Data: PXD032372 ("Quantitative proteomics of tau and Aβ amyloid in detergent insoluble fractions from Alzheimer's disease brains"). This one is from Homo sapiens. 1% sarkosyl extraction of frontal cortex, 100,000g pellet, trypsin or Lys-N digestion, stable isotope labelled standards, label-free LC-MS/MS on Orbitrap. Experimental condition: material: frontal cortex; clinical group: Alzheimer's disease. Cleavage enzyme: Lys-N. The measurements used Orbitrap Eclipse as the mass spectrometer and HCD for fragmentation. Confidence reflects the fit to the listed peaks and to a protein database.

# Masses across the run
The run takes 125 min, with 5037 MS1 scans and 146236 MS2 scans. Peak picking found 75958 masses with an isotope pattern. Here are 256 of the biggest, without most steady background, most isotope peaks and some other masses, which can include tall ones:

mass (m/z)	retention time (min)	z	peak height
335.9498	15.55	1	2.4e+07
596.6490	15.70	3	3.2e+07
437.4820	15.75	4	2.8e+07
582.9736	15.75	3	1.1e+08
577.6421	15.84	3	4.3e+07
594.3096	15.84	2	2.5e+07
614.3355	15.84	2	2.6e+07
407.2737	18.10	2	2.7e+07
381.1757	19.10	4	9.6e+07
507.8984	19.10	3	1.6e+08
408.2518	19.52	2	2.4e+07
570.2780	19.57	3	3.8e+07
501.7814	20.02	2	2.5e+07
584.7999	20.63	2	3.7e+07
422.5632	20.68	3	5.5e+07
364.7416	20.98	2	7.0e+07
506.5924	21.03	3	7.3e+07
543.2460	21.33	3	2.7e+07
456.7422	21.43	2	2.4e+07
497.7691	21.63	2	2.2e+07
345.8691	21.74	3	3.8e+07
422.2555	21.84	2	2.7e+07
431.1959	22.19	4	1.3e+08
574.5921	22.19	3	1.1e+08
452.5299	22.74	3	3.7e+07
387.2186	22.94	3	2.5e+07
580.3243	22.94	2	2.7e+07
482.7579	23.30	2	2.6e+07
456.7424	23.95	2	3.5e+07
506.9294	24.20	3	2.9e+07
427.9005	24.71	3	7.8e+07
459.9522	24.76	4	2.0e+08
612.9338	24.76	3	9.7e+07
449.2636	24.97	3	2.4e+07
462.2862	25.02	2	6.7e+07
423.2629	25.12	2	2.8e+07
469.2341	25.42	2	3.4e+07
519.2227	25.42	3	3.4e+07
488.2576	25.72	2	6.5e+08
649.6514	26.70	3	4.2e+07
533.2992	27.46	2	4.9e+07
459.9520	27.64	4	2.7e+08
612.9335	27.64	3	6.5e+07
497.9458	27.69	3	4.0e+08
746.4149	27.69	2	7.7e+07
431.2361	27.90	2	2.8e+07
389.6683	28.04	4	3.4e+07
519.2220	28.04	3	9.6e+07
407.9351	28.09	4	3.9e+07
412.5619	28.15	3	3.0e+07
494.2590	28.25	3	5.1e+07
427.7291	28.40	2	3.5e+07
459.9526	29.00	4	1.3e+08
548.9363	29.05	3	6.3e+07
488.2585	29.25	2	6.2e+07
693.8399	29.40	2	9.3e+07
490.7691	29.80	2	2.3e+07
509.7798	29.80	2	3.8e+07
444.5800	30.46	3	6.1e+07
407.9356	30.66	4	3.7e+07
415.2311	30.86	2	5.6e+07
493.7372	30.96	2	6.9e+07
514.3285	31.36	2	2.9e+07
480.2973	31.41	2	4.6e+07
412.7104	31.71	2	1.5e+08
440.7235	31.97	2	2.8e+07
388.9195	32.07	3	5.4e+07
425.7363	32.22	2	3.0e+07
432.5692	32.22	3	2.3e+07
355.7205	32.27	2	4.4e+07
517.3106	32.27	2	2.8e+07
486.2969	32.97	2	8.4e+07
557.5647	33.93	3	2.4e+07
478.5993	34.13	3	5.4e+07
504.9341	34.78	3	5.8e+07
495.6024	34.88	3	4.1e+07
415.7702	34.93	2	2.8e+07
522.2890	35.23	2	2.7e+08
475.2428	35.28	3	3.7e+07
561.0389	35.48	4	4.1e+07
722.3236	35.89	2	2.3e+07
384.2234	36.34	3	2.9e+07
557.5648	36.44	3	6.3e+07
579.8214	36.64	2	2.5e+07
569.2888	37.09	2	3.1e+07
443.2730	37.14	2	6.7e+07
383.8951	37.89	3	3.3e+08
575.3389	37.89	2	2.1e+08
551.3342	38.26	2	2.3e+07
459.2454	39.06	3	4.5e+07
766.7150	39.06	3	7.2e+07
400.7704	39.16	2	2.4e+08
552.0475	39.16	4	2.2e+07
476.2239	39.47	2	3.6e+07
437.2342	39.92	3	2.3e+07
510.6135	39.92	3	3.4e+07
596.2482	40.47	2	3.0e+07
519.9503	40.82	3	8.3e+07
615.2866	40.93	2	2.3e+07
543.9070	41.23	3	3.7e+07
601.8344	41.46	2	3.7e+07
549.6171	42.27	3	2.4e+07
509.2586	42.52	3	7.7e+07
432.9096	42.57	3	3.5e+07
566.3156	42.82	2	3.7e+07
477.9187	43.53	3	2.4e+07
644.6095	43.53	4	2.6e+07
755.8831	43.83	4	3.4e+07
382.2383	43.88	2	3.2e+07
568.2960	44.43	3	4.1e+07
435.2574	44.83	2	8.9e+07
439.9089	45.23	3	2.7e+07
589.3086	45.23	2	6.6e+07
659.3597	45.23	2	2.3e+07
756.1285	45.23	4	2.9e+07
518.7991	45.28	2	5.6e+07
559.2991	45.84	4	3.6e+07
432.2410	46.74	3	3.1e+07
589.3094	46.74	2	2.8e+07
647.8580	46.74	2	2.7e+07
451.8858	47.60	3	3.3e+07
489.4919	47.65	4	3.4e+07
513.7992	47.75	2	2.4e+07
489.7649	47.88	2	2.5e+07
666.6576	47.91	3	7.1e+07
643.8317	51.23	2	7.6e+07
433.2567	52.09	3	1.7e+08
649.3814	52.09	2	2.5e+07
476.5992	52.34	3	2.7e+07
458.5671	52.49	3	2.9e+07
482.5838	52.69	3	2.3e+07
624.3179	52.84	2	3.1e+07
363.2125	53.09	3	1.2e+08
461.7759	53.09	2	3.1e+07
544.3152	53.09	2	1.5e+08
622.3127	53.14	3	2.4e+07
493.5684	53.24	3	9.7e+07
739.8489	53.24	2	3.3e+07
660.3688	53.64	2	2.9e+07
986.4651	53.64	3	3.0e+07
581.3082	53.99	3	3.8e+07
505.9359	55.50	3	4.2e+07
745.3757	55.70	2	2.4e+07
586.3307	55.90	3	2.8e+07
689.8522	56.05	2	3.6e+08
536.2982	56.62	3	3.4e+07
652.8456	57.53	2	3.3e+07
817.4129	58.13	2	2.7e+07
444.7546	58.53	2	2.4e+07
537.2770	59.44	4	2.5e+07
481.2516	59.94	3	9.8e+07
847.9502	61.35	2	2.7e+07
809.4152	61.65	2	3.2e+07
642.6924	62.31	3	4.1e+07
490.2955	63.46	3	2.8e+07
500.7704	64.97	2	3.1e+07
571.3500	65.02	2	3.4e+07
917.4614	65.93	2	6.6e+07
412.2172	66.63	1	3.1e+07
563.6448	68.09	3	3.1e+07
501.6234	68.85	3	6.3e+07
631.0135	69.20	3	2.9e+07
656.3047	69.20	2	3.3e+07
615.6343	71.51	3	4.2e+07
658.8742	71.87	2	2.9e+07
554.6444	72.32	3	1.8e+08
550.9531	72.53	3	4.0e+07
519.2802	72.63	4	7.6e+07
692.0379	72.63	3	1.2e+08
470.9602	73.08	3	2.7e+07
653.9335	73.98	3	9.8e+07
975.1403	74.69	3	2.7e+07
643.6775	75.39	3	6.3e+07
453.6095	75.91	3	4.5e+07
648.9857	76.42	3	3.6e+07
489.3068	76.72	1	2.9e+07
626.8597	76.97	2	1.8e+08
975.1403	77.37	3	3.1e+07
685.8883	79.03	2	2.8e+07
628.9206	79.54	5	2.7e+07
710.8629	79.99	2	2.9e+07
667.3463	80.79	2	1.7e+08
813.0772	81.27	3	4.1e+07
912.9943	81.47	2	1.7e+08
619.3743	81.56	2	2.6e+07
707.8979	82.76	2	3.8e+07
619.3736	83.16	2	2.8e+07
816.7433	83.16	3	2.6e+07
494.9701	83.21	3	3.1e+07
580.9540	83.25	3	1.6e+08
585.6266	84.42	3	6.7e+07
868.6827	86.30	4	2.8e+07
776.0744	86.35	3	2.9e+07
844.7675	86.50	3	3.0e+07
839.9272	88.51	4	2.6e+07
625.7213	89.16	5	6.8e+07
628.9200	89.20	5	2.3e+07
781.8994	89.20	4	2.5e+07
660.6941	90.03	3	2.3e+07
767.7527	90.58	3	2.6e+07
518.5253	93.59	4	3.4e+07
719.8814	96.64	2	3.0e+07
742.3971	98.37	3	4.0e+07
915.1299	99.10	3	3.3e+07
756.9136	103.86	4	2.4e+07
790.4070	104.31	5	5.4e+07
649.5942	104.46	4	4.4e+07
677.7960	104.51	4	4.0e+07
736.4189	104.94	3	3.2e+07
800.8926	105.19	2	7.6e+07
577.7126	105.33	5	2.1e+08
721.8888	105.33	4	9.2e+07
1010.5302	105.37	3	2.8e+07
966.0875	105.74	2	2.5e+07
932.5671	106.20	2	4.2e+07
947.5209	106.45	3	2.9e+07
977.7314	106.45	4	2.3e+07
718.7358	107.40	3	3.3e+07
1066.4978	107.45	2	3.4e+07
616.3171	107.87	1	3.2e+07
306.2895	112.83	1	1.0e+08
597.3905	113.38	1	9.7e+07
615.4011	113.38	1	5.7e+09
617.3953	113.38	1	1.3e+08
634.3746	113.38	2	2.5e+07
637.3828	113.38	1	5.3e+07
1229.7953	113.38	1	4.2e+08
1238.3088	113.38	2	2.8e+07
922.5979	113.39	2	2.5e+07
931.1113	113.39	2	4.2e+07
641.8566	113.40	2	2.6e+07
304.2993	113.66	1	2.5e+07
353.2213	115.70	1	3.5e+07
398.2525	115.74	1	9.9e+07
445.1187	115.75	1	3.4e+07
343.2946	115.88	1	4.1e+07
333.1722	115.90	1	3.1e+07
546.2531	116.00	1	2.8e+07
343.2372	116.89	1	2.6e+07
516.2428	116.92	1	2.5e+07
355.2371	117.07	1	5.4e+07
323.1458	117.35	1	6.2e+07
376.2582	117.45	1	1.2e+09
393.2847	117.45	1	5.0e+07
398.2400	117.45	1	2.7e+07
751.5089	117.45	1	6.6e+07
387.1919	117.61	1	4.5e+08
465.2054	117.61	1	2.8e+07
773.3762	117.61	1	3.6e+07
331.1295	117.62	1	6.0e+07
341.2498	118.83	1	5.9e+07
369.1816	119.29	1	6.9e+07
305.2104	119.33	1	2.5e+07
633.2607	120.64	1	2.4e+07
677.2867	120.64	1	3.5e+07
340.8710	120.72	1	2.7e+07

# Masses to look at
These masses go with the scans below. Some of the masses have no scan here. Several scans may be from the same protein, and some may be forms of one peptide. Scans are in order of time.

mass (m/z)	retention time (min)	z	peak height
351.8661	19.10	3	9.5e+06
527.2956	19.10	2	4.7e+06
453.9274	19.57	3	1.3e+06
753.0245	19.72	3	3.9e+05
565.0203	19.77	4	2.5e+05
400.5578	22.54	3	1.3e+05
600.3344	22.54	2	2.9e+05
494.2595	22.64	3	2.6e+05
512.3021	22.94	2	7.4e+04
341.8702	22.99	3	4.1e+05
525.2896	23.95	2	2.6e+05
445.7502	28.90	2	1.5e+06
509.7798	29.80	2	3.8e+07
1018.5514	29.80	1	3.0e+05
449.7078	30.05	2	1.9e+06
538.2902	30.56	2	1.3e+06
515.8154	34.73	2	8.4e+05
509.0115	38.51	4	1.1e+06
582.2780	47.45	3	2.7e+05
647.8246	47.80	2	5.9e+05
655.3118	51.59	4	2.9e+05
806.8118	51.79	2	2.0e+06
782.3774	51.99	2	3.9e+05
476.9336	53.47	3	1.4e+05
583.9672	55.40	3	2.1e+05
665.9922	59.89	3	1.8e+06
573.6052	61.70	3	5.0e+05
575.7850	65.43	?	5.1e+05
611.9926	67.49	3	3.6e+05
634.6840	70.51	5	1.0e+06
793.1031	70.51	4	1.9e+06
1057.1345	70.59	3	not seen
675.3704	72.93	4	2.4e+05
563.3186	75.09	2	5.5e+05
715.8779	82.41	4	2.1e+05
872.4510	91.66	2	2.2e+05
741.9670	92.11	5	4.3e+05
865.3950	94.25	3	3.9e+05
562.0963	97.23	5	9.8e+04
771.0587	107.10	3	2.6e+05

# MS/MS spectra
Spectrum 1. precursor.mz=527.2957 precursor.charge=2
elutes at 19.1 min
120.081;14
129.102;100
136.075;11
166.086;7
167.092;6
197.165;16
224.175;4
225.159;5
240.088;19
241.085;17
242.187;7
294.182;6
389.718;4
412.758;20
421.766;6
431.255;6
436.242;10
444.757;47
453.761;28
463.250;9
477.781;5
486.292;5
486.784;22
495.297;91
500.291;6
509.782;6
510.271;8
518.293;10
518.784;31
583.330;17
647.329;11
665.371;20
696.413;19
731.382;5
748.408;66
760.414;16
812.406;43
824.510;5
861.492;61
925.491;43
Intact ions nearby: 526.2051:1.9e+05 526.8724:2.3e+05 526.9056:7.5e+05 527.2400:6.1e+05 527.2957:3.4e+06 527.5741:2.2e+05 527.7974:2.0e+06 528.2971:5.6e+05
Marked peaks:
120.081	F immonium
166.086	y1
224.175	b2-H2O
225.159	b2-NH3
242.187	b2
294.182	y2
436.242	b8-NH3 2+
444.757	b8 2+
463.250	y8 2+
495.297	precursor-CH4SO 2+
518.293	precursor-H2O 2+
518.784	precursor-NH3 2+
665.371	y6
696.413	b7-CH4SO
748.408	y7-CH4SO
760.414	b7
812.406	y7
824.510	b8-CH4SO
861.492	y8-CH4SO
925.491	y8
Peptide: KLM[Oxidation]GRGTKF
Assignment confidence: 99%
Other contenders: none in contention
Source protein: Myelin proteolipid protein (PLP1, P60201)

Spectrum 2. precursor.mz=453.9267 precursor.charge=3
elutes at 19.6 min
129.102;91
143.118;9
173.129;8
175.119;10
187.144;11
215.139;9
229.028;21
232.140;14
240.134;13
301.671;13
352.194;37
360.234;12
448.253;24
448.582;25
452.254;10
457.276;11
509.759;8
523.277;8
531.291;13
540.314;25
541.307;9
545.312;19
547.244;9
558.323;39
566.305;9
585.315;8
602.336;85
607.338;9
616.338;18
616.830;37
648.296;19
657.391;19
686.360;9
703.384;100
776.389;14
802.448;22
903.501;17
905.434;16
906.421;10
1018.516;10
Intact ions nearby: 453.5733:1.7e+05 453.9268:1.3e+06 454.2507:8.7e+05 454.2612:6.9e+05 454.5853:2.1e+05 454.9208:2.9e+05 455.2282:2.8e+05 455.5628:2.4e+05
Marked peaks:
175.119	y1
232.140	y2
301.671	y6 2+
352.194	y7 2+
360.234	y3
448.253	precursor-NH3 3+
452.254	y9 2+
457.276	b5
531.291	y11 2+
540.314	b6-H2O
545.312	y5
558.323	b6
602.336	y6
607.338	y13-H2O 2+
616.338	y13 2+
657.391	b7
686.360	y7-NH3
703.384	y7
802.448	y8
903.501	y9
Peptide: KGLSATVTGGQKGR
Assignment confidence: 99%
Other contenders: none in contention
Source protein: Myelin proteolipid protein (PLP1, P60201)

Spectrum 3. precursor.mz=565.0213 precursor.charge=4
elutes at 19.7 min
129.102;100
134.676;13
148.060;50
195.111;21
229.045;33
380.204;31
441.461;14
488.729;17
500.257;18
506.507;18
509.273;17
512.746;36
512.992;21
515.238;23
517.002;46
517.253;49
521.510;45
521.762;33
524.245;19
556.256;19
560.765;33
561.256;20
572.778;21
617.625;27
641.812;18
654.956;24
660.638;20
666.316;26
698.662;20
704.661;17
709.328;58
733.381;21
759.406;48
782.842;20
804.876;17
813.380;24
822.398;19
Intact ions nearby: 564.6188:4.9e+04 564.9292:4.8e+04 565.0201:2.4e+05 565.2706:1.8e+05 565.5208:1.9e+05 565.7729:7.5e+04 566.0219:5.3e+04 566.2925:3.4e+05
Marked peaks:
148.060	y1
488.729	y8 2+
560.765	precursor-NH3 4+
572.778	b9 2+
666.316	b16 3+
733.381	y6
804.876	b13-NH3 2+
813.380	b13 2+
Peptide: KNRTQEQC[Carbamidomethyl]VHNETKNELE
Assignment confidence: 90%
Other contenders: none in contention
Source protein: Dynamin-like GTPase OPA1, mitochondrial (OPA1, O60313)

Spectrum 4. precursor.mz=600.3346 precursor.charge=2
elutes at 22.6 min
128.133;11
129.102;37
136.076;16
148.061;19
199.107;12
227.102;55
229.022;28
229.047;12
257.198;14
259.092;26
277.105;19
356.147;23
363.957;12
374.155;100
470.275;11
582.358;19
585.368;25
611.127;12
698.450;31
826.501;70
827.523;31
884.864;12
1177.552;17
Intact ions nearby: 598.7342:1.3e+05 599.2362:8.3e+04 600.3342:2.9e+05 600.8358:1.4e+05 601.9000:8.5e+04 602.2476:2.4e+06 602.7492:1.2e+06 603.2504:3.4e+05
Marked peaks:
148.061	y1
199.107	internal PE-CO
227.102	internal PE
257.198	b2
259.092	y2-H2O
277.105	y2
356.147	y3-H2O
374.155	y3
585.368	b5
698.450	b6
826.501	b7
Peptide: KKTQVLQPEE
Assignment confidence: 99%
Other contenders: none in contention
Source protein: Mitochondrial inner membrane m-AAA protease component AFG3L2 (AFG3L2, Q9Y4W6)

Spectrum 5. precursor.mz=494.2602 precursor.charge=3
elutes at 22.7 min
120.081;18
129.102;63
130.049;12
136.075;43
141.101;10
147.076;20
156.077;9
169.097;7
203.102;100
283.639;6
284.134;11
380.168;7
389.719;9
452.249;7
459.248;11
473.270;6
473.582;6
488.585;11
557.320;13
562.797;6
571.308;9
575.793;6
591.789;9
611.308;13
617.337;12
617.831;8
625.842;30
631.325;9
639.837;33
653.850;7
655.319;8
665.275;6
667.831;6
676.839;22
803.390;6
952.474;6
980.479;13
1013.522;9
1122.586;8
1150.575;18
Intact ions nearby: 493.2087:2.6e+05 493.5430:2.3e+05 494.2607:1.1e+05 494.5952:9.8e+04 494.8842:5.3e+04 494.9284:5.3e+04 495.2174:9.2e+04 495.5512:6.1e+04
Marked peaks:
141.101	b3-H2O 2+
169.097	b2-NH3
203.102	y2
488.585	precursor-NH3 3+
562.797	b11-NH3 2+
571.308	b11 2+
591.789	y11 2+
631.325	b12-NH3 2+
639.837	b12 2+
667.831	y13-H2O 2+
676.839	y13 2+
Peptide: KGLGAC[Carbamidomethyl]TSRPIHPS
Assignment confidence: 90%
Other contenders: none in contention
Source protein: NIF3-like protein 1 (NIF3L1, Q9GZT8)

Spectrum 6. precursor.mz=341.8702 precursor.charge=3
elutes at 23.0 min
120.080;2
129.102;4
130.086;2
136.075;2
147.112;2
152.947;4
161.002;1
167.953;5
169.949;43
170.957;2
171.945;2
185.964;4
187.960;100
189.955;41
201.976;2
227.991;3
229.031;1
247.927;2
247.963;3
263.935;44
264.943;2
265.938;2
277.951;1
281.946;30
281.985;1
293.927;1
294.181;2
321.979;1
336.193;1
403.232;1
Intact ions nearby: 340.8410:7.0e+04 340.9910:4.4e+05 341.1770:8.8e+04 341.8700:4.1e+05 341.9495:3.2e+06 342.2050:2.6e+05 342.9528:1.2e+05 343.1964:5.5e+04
Marked peaks:
120.080	F immonium
129.102	b2 2+
130.086	y1-NH3
136.075	Y immonium
147.112	y1
294.181	y2
336.193	precursor-NH3 3+
403.232	b3-NH3
Peptide: KKYPNVFK
Assignment confidence: 85%
Other contenders: none in contention
Source protein: S-adenosylhomocysteine hydrolase-like protein 1 (AHCYL1, O43865)

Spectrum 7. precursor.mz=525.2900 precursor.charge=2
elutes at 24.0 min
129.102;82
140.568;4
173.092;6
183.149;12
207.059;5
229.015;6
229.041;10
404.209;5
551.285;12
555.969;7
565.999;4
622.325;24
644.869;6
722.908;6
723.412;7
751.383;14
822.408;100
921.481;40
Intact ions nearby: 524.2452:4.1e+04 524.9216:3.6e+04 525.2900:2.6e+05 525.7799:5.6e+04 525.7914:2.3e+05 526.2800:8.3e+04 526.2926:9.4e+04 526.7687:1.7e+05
Marked peaks:
551.285	y5
622.325	y6
751.383	y7
822.408	y8
921.481	y9
Peptide: KVAEAFARTG
Assignment confidence: 99%
Other contenders: none in contention
Source protein: Glycerol-3-phosphate dehydrogenase [NAD(+)], cytoplasmic (GPD1, P21695)

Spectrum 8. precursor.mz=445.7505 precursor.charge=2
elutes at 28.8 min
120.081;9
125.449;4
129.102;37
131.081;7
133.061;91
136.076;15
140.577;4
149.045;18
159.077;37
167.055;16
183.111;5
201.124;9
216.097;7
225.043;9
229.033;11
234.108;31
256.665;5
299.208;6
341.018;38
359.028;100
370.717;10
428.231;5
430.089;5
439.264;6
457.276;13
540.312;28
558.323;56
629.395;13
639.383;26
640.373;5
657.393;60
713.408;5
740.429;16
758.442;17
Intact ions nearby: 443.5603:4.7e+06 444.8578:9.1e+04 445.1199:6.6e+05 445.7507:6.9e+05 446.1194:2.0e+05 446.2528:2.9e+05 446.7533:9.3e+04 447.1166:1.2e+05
Relative to scan 2, this peptide measures about 469.27 Da lighter. Shared peaks include scan 2's b5, b6 and b7. Shifted by that mass: that scan's y6 to 133.061 (y2 here), y7 to 234.108 (y3 here).
Marked peaks:
131.081	internal SA-CO
133.061	y2
159.077	internal SA
183.111	internal LS-H2O
201.124	internal LS
216.097	y3-H2O
234.108	y3
299.208	b3
370.717	b8-H2O 2+
439.264	b5-H2O
457.276	b5
540.312	b6-H2O
558.323	b6
629.395	a7
639.383	b7-H2O
657.393	b7
740.429	b8-H2O
758.442	b8
Peptide: KGLSATVTGG
Assignment confidence: 99%
Other contenders: none in contention
Source protein: Myelin proteolipid protein (PLP1, P60201)

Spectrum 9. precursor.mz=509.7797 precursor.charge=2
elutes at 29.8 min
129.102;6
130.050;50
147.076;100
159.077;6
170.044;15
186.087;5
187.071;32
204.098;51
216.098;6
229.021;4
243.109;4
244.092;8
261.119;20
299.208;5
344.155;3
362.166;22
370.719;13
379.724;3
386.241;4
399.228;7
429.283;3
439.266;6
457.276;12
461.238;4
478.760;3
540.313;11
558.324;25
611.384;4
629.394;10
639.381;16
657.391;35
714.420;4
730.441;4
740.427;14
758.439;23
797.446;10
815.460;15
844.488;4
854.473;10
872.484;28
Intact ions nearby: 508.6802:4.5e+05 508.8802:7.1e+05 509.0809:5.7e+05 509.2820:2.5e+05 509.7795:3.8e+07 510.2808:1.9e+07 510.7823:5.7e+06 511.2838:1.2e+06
Compared with scan 8, the neutral mass is about 128.06 Da heavier. The peaks in common include scan 8's b3, b5, b6, b7 and b8. Moved by the same mass: scan 8's y2 to 261.119 (y3 here), y3 to 362.166 (y4 here).
Marked peaks:
130.050	y1-NH3
147.076	y1
159.077	internal SA
186.087	y2-H2O
187.071	y2-NH3
204.098	y2
216.098	internal TGG
243.109	y3-H2O
244.092	y3-NH3
261.119	y3
299.208	b3
344.155	y4-H2O
362.166	y4
370.719	b8-H2O 2+
379.724	b8 2+
386.241	b4
399.228	b9-H2O 2+
429.283	a5
439.266	b5-H2O
457.276	b5
461.238	y5
540.313	b6-H2O
558.324	b6
629.394	a7
639.381	b7-H2O
657.391	b7
730.441	a8
740.427	b8-H2O
758.439	b8
797.446	b9-H2O
815.460	b9
844.488	a10
854.473	b10-H2O
872.484	b10
Peptide: KGLSATVTGGQ
Assignment confidence: 99%
Other contenders: none in contention
Source protein: Myelin proteolipid protein (PLP1, P60201)

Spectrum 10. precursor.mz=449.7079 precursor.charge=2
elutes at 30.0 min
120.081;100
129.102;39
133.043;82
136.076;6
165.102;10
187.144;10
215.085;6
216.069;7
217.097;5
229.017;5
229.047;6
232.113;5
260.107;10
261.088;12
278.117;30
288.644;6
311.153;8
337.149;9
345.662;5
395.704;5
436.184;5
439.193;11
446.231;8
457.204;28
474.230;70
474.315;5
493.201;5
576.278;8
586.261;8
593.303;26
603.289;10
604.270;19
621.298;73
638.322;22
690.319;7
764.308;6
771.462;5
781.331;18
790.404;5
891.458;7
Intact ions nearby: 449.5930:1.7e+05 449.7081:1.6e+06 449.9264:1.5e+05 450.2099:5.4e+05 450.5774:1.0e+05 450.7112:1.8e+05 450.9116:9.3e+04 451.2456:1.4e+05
Marked peaks:
120.081	F immonium
133.043	C(cam) immonium
260.107	y2-H2O
278.117	y2
311.153	b6 2+
436.184	internal SSNF
457.204	b5-NH3
474.230	b5
593.303	a6
603.289	b6-H2O
604.270	b6-NH3
621.298	b6
764.308	b7-NH3
781.331	b7
Peptide: KGSSNFC[Carbamidomethyl]V
Assignment confidence: 90%
Other contenders: none in contention
Source protein: S-adenosylhomocysteine hydrolase-like protein 1 (AHCYL1, O43865)

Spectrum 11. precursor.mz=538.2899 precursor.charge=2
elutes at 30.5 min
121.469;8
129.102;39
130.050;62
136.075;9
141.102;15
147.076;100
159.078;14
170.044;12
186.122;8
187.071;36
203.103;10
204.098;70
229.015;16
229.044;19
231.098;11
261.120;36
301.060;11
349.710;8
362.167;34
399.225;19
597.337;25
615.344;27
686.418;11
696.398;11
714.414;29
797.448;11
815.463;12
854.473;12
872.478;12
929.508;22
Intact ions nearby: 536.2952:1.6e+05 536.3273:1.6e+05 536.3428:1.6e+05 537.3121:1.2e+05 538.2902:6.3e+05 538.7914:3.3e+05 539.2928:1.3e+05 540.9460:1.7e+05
Relative to scan 9, this peptide measures about 57.02 Da heavier. Shared peaks include scan 9's y1, y2, y3 and y4. Moved by the same mass: that scan's b6 to 615.344 (b7 here), b7 to 714.414 (b8 here), b8 to 815.463 (b9 here), b9 to 872.478 (b10 here), b10 to 929.508 (b11 here).
Marked peaks:
130.050	y1-NH3
147.076	y1
159.078	internal SA
186.122	b2
187.071	y2-NH3
204.098	y2
261.120	y3
362.167	y4
399.225	b9-H2O 2+
597.337	b7-H2O
615.344	b7
686.418	a8
696.398	b8-H2O
714.414	b8
797.448	b9-H2O
815.463	b9
854.473	b10-H2O
872.478	b10
929.508	b11
Peptide: GKGLSATVTGGQ
Assignment confidence: 80%
Other contenders: none in contention

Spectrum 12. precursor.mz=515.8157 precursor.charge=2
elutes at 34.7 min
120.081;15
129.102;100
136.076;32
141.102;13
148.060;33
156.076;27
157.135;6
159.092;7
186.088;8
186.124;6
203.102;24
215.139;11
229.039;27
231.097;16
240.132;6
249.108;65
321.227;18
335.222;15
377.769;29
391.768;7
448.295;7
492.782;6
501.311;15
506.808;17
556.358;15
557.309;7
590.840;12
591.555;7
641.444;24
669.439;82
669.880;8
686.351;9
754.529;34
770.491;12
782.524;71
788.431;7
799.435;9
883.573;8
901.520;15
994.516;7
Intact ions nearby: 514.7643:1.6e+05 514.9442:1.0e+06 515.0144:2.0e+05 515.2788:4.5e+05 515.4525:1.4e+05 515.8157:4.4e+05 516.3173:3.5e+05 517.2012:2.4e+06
Marked peaks:
148.060	y1
231.097	y2-H2O
249.108	y2
335.222	b6 2+
391.768	b7 2+
506.808	precursor-H2O 2+
556.358	b5
641.444	a6
669.439	b6
754.529	a7
782.524	b7
883.573	b8
Peptide: KRTVALLTE
Assignment confidence: 99%
Other contenders: none in contention
Source protein: Mitochondrial inner membrane m-AAA protease component AFG3L2 (AFG3L2, Q9Y4W6)

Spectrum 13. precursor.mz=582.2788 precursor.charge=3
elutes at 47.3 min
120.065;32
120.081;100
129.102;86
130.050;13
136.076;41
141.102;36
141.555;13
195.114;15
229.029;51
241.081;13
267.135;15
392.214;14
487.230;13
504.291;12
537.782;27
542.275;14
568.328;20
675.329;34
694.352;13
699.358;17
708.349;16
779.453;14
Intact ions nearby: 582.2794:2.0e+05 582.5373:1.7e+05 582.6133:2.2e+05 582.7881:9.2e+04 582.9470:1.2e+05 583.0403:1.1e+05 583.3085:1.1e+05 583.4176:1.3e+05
Marked peaks:
120.065	y1
120.081	F immonium
129.102	b2 2+
267.135	y2
537.782	b9 2+
675.329	b11 2+
Peptide: KKQIQFADDM[Oxidation]QEFT
Assignment confidence: 90%
Other contenders: none in contention
Source protein: S-adenosylhomocysteine hydrolase-like protein 1 (AHCYL1, O43865)

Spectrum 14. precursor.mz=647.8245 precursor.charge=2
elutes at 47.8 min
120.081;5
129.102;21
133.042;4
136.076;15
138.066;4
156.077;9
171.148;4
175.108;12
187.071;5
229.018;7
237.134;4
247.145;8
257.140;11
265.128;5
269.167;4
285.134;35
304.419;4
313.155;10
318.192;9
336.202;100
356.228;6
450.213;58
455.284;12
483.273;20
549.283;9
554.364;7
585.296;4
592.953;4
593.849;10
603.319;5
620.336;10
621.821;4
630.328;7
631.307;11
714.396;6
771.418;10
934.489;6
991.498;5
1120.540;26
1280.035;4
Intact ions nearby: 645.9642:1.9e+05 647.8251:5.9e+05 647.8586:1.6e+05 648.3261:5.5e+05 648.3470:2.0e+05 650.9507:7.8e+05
Marked peaks:
133.042	C(cam) immonium
136.076	Y immonium
175.108	y2
356.228	b3
554.364	b5
714.396	b6
771.418	b7
934.489	b8
991.498	b9
1120.540	b10
Peptide: KQVVVC[Carbamidomethyl]GYGEVG
Assignment confidence: 99%
Other contenders: none in contention
Source protein: S-adenosylhomocysteine hydrolase-like protein 1 (AHCYL1, O43865) (or a close relative)

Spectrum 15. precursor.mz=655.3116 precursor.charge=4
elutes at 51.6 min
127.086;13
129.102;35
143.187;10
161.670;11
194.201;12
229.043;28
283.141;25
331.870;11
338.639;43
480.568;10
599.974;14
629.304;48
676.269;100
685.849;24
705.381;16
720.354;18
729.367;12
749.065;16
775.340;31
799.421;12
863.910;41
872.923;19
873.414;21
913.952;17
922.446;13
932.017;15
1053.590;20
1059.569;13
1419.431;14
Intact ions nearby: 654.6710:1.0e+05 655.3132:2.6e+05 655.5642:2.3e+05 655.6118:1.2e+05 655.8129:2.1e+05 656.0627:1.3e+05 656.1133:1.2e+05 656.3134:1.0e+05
Marked peaks:
338.639	y5 2+
629.304	b12 2+
676.269	y5
685.849	b13 2+
720.354	b14-H2O 2+
729.367	b14 2+
775.340	y6
863.910	b17-H2O 2+
872.923	b17 2+
873.414	precursor 3+
913.952	b18-NH3 2+
922.446	b18 2+
Peptide: KSRQPSGAGLC[Carbamidomethyl]DISEGTVVPEDRC[Carbamidomethyl]
Assignment confidence: 90%
Other contenders: none in contention
Source protein: Syntaxin-binding protein 5 (STXBP5, Q5T5C0)

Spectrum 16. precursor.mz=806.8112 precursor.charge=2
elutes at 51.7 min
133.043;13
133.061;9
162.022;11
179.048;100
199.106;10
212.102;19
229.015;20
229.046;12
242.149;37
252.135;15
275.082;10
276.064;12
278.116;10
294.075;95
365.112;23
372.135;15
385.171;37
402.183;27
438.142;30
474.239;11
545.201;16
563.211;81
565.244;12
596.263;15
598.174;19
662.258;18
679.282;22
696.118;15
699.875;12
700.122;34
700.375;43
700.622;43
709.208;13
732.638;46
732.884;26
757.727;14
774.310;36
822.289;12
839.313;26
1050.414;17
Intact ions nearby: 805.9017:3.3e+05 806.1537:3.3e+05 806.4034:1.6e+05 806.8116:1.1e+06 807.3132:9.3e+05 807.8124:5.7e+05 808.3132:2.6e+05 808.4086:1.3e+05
Marked peaks:
133.043	C(cam) immonium
179.048	y1
199.106	internal PT
212.102	internal PN
242.149	b2
275.082	internal NC[Carbamidomethyl]
276.064	y2-H2O
294.075	y2
365.112	y3
372.135	internal NC[Carbamidomethyl]P
385.171	internal PTAD
402.183	b3
438.142	internal C[Carbamidomethyl]YN
545.201	y5-H2O
563.211	y5
565.244	b4
596.263	internal PNPTAD
598.174	internal C[Carbamidomethyl]YNC[Carbamidomethyl]
662.258	b5-NH3
679.282	b5
774.310	y7
822.289	b6-NH3
839.313	b6
1050.414	b8
Peptide: LQC[Carbamidomethyl]YNC[Carbamidomethyl]PNPTADC[Carbamidomethyl]
Assignment confidence: 99%
Other contenders: none in contention
Source protein: CD59 glycoprotein (CD59, P13987)

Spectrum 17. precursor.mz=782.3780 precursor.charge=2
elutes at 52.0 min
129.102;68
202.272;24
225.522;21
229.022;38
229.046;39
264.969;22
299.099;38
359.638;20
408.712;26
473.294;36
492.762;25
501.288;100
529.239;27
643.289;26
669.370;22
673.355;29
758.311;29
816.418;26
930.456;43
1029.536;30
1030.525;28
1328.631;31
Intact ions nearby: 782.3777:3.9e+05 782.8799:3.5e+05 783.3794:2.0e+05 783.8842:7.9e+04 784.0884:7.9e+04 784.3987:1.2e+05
Marked peaks:
408.712	b7 2+
473.294	a4
501.288	b4
643.289	internal PAM[Oxidation]NVN
669.370	b6
816.418	b7
930.456	b8
1029.536	b9
1328.631	b12-NH3
Peptide: KLC[Carbamidomethyl]VPAM[Oxidation]NVNDSVT
Assignment confidence: 90%
Other contenders: none in contention
Source protein: S-adenosylhomocysteine hydrolase-like protein 1 (AHCYL1, O43865) (or a close relative)

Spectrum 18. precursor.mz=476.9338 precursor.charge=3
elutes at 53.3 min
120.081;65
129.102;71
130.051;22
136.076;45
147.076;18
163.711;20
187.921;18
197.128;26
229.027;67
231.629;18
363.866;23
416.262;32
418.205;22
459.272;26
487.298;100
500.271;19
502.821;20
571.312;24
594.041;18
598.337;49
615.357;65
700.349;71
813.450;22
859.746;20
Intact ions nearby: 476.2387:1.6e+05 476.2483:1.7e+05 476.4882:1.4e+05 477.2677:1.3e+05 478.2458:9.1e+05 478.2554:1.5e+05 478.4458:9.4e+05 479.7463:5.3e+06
Marked peaks: none made
Peptide: no confident match
Part of the spectrum fits: KEIEAEIQALRQ/3 at m/z 476.60, with y1 147.076, y3 416.262, y4 487.298, b4 500.271, b5 571.312, y5 615.357, b6 700.349

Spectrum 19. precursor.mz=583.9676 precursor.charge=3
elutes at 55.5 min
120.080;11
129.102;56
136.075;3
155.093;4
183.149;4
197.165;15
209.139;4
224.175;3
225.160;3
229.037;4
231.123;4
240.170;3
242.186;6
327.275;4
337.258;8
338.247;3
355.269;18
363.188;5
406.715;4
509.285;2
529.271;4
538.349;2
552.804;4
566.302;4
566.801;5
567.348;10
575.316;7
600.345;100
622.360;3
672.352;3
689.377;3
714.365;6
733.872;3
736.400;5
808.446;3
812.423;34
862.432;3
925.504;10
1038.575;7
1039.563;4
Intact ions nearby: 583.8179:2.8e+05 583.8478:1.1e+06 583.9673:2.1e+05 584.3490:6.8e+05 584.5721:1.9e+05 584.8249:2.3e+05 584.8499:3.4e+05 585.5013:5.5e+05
Marked peaks:
120.080	F immonium
672.352	y6-NH3
689.377	y6
714.365	b6
Peptide: KEVLEDFAEDGEKKI
Assignment confidence: 60%
Other contenders: none in contention
Source protein: Dynamin-like GTPase OPA1, mitochondrial (OPA1, O60313), if the peptide is right
Apparently also in the isolation window: KLIPDPRNLT/2 at m/z 583.85, with b2 242.186, b3 355.269, b5 567.348, y5 600.345, y7 812.423, y8 925.504

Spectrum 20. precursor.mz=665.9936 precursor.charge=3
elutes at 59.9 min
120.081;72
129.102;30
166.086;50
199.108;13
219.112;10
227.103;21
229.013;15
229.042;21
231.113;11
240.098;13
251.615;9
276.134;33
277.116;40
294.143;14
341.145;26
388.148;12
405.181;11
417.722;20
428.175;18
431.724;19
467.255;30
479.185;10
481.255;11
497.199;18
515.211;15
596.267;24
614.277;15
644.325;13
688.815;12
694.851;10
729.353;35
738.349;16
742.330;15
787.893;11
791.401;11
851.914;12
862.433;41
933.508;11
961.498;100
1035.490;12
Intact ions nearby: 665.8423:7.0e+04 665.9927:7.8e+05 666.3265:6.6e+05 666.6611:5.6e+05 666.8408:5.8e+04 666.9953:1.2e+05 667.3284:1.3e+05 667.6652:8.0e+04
Marked peaks:
120.081	F immonium
166.086	y1
199.108	internal PE-CO
219.112	internal FA
227.103	internal PE
276.134	y2-H2O
277.116	y2-NH3
294.143	y2
341.145	internal PEN
405.181	y3-NH3
431.724	b7 2+
481.255	b8 2+
515.211	internal PENSS
614.277	internal PENSSV
644.325	b5
694.851	b12 2+
729.353	b13-H2O 2+
738.349	b13 2+
787.893	b14 2+
791.401	b6
851.914	b15 2+
862.433	b7
933.508	a8
961.498	b8
1035.490	y9
Peptide: KEKEEFAVPENSSVQQF
Assignment confidence: 99%
Other contenders: none in contention
Source protein: Ubiquilin-1 (UBQLN1, Q9UMX0) (or a close relative)

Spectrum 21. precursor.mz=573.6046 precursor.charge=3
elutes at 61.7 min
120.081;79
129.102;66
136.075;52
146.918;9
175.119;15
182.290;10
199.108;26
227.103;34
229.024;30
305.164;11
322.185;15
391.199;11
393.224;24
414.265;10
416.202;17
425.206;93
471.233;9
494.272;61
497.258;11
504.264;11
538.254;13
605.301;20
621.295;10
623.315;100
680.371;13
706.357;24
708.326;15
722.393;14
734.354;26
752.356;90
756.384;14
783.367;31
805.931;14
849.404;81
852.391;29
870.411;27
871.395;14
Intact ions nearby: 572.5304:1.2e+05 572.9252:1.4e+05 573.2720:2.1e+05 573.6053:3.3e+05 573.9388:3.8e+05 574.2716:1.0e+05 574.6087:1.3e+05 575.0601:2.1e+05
Marked peaks:
120.081	F immonium
175.119	y1
227.103	b2-NH3
305.164	y2-NH3
322.185	y2
391.199	b3
393.224	y3
416.202	y7-H2O 2+
425.206	y7 2+
494.272	y4
605.301	y5-H2O
621.295	b5-H2O
623.315	y5
708.326	b6-H2O
734.354	y6-H2O
752.356	y6
783.367	b7
849.404	y7
852.391	b8-H2O
870.411	b8
Peptide: KDFFTSGSPEETAFR
Assignment confidence: 99%
Other contenders: none in contention
Source protein: Dynamin-like GTPase OPA1, mitochondrial (OPA1, O60313)

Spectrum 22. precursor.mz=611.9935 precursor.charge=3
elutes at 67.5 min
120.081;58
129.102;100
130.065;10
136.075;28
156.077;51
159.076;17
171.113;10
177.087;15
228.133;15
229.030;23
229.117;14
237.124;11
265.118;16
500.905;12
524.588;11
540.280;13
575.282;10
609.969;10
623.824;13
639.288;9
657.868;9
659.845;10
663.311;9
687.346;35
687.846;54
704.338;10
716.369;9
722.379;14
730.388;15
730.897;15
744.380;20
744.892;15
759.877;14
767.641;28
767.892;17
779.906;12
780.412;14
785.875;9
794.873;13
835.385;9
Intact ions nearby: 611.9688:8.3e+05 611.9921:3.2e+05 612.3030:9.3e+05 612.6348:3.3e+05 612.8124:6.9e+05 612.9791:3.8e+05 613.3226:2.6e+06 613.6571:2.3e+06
Marked peaks:
120.081	F immonium
159.076	y2-H2O
177.087	y2
623.824	b11 2+
687.846	b13 2+
744.380	b14 2+
779.906	b15 2+
780.412	b15 2+ 13C
Peptide: KFGRVDVAVNC[Carbamidomethyl]AGIAVAS
Assignment confidence: 90%
Other contenders: none in contention
Source protein: 3-hydroxyacyl-CoA dehydrogenase type-2 (HSD17B10, Q99714)

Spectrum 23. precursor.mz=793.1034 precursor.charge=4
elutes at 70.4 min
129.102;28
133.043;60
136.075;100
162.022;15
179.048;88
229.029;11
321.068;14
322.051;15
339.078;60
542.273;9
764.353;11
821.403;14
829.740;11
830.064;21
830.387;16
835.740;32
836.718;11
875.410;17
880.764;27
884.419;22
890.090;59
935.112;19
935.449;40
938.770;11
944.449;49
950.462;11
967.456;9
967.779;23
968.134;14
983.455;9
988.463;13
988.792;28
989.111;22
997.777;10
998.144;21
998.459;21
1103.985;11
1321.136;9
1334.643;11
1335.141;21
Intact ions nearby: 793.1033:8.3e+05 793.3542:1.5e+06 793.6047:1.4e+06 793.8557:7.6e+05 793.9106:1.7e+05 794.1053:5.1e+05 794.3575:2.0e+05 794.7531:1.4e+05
Marked peaks:
133.043	C(cam) immonium
136.075	Y immonium
179.048	y1
321.068	y2-H2O
339.078	y2
542.273	b4
764.353	b18 3+
835.740	b20 3+
890.090	b21 3+
944.449	b22 3+
997.777	b23 3+
1103.985	y17 2+
1334.643	b21 2+
1335.141	b21 2+ 13C
Peptide: KFEHC[Carbamidomethyl]NFNDVTTRLRENELTYYC[Carbamidomethyl]C[Carbamidomethyl]
Assignment confidence: 90%
Other contenders: none in contention
Source protein: CD59 glycoprotein (CD59, P13987)

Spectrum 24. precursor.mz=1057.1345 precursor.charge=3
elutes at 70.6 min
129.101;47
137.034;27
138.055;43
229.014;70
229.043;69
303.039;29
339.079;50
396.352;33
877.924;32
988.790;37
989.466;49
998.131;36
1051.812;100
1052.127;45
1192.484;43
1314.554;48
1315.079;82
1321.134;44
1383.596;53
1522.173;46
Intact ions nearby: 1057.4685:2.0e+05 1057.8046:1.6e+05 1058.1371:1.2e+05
Marked peaks:
339.079	y2
989.466	y15 2+
1192.484	b9
1314.554	y20 2+
Peptide: KFEHC[Carbamidomethyl]NFNDVTTRLRENELTYYC[Carbamidomethyl]C[Carbamidomethyl]
Assignment confidence: 60%
Other contenders: none in contention
Source protein: CD59 glycoprotein (CD59, P13987), if the peptide is right

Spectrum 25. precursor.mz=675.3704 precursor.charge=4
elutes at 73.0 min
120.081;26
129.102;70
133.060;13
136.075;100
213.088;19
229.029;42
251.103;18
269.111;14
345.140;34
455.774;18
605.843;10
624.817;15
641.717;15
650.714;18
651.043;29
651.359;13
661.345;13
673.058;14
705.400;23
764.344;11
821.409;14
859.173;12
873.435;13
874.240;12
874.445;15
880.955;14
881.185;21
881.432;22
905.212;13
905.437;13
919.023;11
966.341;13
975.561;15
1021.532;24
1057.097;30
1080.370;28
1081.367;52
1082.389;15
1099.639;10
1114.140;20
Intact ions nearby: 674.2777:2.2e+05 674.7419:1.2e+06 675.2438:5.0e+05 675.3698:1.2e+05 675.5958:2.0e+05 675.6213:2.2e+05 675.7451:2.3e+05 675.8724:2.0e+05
Marked peaks:
120.081	b2-H2O 2+
133.060	y1
136.075	Y immonium
345.140	y3
605.843	b10 2+
650.714	b16 3+
651.043	b16 3+ 13C
919.023	b15 2+
975.561	b16 2+
1057.097	b17 2+
Peptide: KQLQRELSQVLTQRQIYIQPDN
Assignment confidence: 90%
Other contenders: none in contention
Source protein: Isoform 2 of F-actin-capping protein subunit beta (CAPZB, P47756-1)

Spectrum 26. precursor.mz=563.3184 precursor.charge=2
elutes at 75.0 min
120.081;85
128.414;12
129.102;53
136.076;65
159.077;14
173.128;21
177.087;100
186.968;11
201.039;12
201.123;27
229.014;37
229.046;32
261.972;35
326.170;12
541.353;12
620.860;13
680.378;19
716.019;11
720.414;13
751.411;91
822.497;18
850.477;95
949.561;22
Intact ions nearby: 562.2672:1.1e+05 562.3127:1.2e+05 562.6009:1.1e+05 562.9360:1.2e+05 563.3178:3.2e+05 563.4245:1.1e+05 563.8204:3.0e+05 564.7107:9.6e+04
Marked peaks:
120.081	F immonium
136.076	Y immonium
159.077	y2-H2O
173.128	internal VT-CO
177.087	y2
201.123	internal VT
680.378	b6
751.411	b7
850.477	b8
949.561	b9
Peptide: KALGYFAVVTG
Assignment confidence: 90%
Other contenders: none in contention
Source protein: Dynamin-like GTPase OPA1, mitochondrial (OPA1, O60313)

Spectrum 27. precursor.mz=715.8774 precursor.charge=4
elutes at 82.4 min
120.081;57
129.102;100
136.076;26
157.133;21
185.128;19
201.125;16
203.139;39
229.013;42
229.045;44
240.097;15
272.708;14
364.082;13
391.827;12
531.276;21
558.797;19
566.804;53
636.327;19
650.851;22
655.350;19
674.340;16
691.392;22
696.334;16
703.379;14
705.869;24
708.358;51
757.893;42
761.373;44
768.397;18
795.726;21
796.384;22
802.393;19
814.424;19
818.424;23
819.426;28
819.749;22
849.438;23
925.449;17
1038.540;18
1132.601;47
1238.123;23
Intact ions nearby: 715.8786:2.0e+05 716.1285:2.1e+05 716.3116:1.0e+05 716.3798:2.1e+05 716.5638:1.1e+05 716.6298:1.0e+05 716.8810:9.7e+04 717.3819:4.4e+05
Marked peaks:
120.081	F immonium
129.102	b2 2+
185.128	y2-H2O
203.139	y2
531.276	b9 2+
566.804	b10 2+
650.851	b12 2+
708.358	b13 2+
757.893	b14 2+
1132.601	b10
Peptide: KKLGNNC[Carbamidomethyl]VFAPADVTSEKDVQTALALA
Assignment confidence: 90%
Other contenders: none in contention
Source protein: 3-hydroxyacyl-CoA dehydrogenase type-2 (HSD17B10, Q99714)

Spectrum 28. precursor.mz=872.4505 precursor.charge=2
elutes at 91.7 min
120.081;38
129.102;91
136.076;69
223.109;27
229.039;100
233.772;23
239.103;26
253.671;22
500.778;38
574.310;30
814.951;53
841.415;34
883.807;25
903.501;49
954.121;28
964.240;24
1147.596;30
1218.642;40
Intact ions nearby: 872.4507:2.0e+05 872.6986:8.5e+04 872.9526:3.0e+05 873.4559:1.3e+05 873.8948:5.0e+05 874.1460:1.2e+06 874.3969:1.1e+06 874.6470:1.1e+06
Marked peaks:
120.081	F immonium
136.076	Y immonium
239.103	y2
500.778	b9 2+
574.310	b10 2+
841.415	y8
903.501	b8
1147.596	b10
1218.642	b11
Peptide: KALEGLQYPFAVTSYG
Assignment confidence: 90%
Other contenders: none in contention
Source protein: Nidogen-1 (NID1, P14543)

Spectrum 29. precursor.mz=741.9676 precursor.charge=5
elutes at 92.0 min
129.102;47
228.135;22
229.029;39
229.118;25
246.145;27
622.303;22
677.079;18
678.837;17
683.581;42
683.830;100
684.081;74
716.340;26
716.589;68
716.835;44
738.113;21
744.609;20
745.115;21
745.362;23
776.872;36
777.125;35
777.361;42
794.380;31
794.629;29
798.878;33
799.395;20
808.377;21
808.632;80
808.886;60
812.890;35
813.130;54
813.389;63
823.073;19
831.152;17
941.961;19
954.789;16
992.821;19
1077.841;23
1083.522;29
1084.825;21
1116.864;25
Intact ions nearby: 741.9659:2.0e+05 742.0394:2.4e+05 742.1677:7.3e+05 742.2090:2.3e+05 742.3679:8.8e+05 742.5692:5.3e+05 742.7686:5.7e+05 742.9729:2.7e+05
Marked peaks: none made
Peptide: none found

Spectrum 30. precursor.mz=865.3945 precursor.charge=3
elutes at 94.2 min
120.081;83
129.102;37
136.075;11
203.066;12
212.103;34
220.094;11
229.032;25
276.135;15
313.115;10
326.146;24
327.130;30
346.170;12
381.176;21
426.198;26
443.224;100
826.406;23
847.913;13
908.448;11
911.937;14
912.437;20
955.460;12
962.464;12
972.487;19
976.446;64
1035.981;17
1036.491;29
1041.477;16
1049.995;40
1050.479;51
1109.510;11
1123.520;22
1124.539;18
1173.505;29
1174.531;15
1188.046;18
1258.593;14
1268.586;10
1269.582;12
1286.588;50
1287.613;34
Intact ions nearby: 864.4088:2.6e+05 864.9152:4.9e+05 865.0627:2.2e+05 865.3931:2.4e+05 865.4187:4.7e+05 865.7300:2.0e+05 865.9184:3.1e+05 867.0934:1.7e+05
Marked peaks:
120.081	F immonium
136.075	Y immonium
203.066	y2-NH3
220.094	y2
911.937	b16 2+
912.437	b16 2+ 13C
976.446	b17 2+
1041.477	b18-NH3 2+
1049.995	b18 2+
1123.520	b19 2+
Peptide: KGNSSESIEAIREYEEEFFQNS selected as M+1
Assignment confidence: 55%
Other contenders: none in contention
Source protein: Dynamin-like GTPase OPA1, mitochondrial (OPA1, O60313), if the peptide is right

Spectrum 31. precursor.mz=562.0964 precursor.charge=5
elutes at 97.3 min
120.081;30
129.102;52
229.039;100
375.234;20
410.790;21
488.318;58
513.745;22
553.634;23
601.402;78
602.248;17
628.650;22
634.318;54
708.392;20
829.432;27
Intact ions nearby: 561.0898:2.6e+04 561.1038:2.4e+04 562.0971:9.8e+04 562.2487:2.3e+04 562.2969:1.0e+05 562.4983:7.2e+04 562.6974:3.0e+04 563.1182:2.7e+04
Marked peaks:
375.234	y3
488.318	y4
601.402	y5
634.318	b16 3+
829.432	b14 2+
Peptide: KQAEFGRREIEIAEQDM[Oxidation]SALISLR
Assignment confidence: 60%
Other contenders: none in contention
Source protein: S-adenosylhomocysteine hydrolase-like protein 1 (AHCYL1, O43865), if the peptide is right

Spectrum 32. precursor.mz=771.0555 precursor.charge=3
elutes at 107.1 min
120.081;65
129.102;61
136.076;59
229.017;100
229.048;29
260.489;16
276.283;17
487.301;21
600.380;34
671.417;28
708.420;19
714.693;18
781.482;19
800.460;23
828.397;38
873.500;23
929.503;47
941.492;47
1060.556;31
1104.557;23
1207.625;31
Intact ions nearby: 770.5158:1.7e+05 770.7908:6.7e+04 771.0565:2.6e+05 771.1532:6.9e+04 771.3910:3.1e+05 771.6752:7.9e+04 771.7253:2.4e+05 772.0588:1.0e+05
Marked peaks:
120.081	b2-H2O 2+
136.076	Y immonium
487.301	y4
600.380	y5
671.417	y6
800.460	y7
828.397	b7
929.503	y8
941.492	b8
1060.556	y9
1104.557	b9
1207.625	y10
Peptide: KQQWDAAIYFMEEALQARL
Assignment confidence: 99%
Other contenders: none in contention
Source protein: Dynamin-like GTPase OPA1, mitochondrial (OPA1, O60313)

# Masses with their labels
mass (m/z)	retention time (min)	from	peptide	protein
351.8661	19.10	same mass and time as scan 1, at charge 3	KLM[Oxidation]GRGTKF	PLP1
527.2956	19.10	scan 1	KLM[Oxidation]GRGTKF	PLP1
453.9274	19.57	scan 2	KGLSATVTGGQKGR	PLP1
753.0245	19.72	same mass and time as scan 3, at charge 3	KNRTQEQC[Carbamidomethyl]VHNETKNELE	OPA1
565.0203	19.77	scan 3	KNRTQEQC[Carbamidomethyl]VHNETKNELE	OPA1
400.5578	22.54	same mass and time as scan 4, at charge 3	KKTQVLQPEE	AFG3L2
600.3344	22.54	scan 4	KKTQVLQPEE	AFG3L2
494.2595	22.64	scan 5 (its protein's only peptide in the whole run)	KGLGAC[Carbamidomethyl]TSRPIHPS	NIF3L1 (rests on one peptide)
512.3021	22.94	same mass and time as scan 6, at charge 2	KKYPNVFK	AHCYL1
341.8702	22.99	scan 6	KKYPNVFK	AHCYL1
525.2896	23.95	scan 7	KVAEAFARTG	GPD1
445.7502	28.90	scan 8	KGLSATVTGG	PLP1
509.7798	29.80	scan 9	KGLSATVTGGQ	PLP1
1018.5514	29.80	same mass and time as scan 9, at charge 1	KGLSATVTGGQ	PLP1
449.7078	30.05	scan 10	KGSSNFC[Carbamidomethyl]V	AHCYL1
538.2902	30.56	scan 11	GKGLSATVTGGQ (uncertain)	-
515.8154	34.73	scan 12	KRTVALLTE	AFG3L2
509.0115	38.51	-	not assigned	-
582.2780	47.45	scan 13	KKQIQFADDM[Oxidation]QEFT	AHCYL1
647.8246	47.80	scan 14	KQVVVC[Carbamidomethyl]GYGEVG	AHCYL1 (or a close relative)
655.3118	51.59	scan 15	KSRQPSGAGLC[Carbamidomethyl]DISEGTVVPEDRC[Carbamidomethyl]	STXBP5
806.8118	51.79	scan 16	LQC[Carbamidomethyl]YNC[Carbamidomethyl]PNPTADC[Carbamidomethyl]	CD59
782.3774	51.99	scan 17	KLC[Carbamidomethyl]VPAM[Oxidation]NVNDSVT	AHCYL1 (or a close relative)
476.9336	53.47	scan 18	not assigned	-
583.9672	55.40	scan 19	KEVLEDFAEDGEKKI (uncertain)	OPA1, if the peptide is right
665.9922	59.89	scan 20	KEKEEFAVPENSSVQQF	UBQLN1 (or a close relative)
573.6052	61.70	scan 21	KDFFTSGSPEETAFR	OPA1
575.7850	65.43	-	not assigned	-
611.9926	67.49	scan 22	KFGRVDVAVNC[Carbamidomethyl]AGIAVAS	HSD17B10
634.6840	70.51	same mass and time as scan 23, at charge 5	KFEHC[Carbamidomethyl]NFNDVTTRLRENELTYYC[Carbamidomethyl]C[Carbamidomethyl]	CD59
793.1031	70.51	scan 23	KFEHC[Carbamidomethyl]NFNDVTTRLRENELTYYC[Carbamidomethyl]C[Carbamidomethyl]	CD59
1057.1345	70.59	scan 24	KFEHC[Carbamidomethyl]NFNDVTTRLRENELTYYC[Carbamidomethyl]C[Carbamidomethyl] (uncertain)	CD59, if the peptide is right
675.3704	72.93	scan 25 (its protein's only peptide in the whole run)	KQLQRELSQVLTQRQIYIQPDN	CAPZB (rests on one peptide)
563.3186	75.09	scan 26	KALGYFAVVTG	OPA1
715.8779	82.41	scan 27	KKLGNNC[Carbamidomethyl]VFAPADVTSEKDVQTALALA	HSD17B10
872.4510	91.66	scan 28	KALEGLQYPFAVTSYG	NID1
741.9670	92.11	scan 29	not assigned	-
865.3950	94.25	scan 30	KGNSSESIEAIREYEEEFFQNS selected as M+1 (uncertain)	OPA1, if the peptide is right
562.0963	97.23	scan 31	KQAEFGRREIEIAEQDM[Oxidation]SALISLR (uncertain)	AHCYL1, if the peptide is right
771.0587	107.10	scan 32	KQQWDAAIYFMEEALQARL	OPA1

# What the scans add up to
- Scans 1, 2, 8 and 9: 4 peptides of Myelin proteolipid protein (PLP1, P60201). These scans cover residues 111-124 and 269-277 of its 277 residues.
- Scans 3, 21, 26 and 32: 4 peptides of Dynamin-like GTPase OPA1, mitochondrial (OPA1, O60313). These scans cover residues 180-194, 494-504, 738-756 and 779-796 of its 960 residues. Scans 19 and 30 may belong here too.
- Scans 4 and 12: 2 peptides of Mitochondrial inner membrane m-AAA protease component AFG3L2 (AFG3L2, Q9Y4W6). These scans cover residues 558-567 and 710-718 of its 797 residues.
- Scans 6, 10, 13, 14 and 17: 5 peptides of S-adenosylhomocysteine hydrolase-like protein 1 (AHCYL1, O43865). These scans cover residues 39-52, 100-107, 239-246, 270-283 and 312-323 of its 530 residues. 2 of the peptides could also come from a close relative. Scan 31 may belong here too.
- Scans 16 and 23: 2 peptides of CD59 glycoprotein (CD59, P13987). These scans cover residues 26-38 and 66-89 of its 128 residues. Scan 24 may belong here too.
- Scans 22 and 27: 2 peptides of 3-hydroxyacyl-CoA dehydrogenase type-2 (HSD17B10, Q99714). These scans cover residues 52-78 and 81-98 of its 261 residues.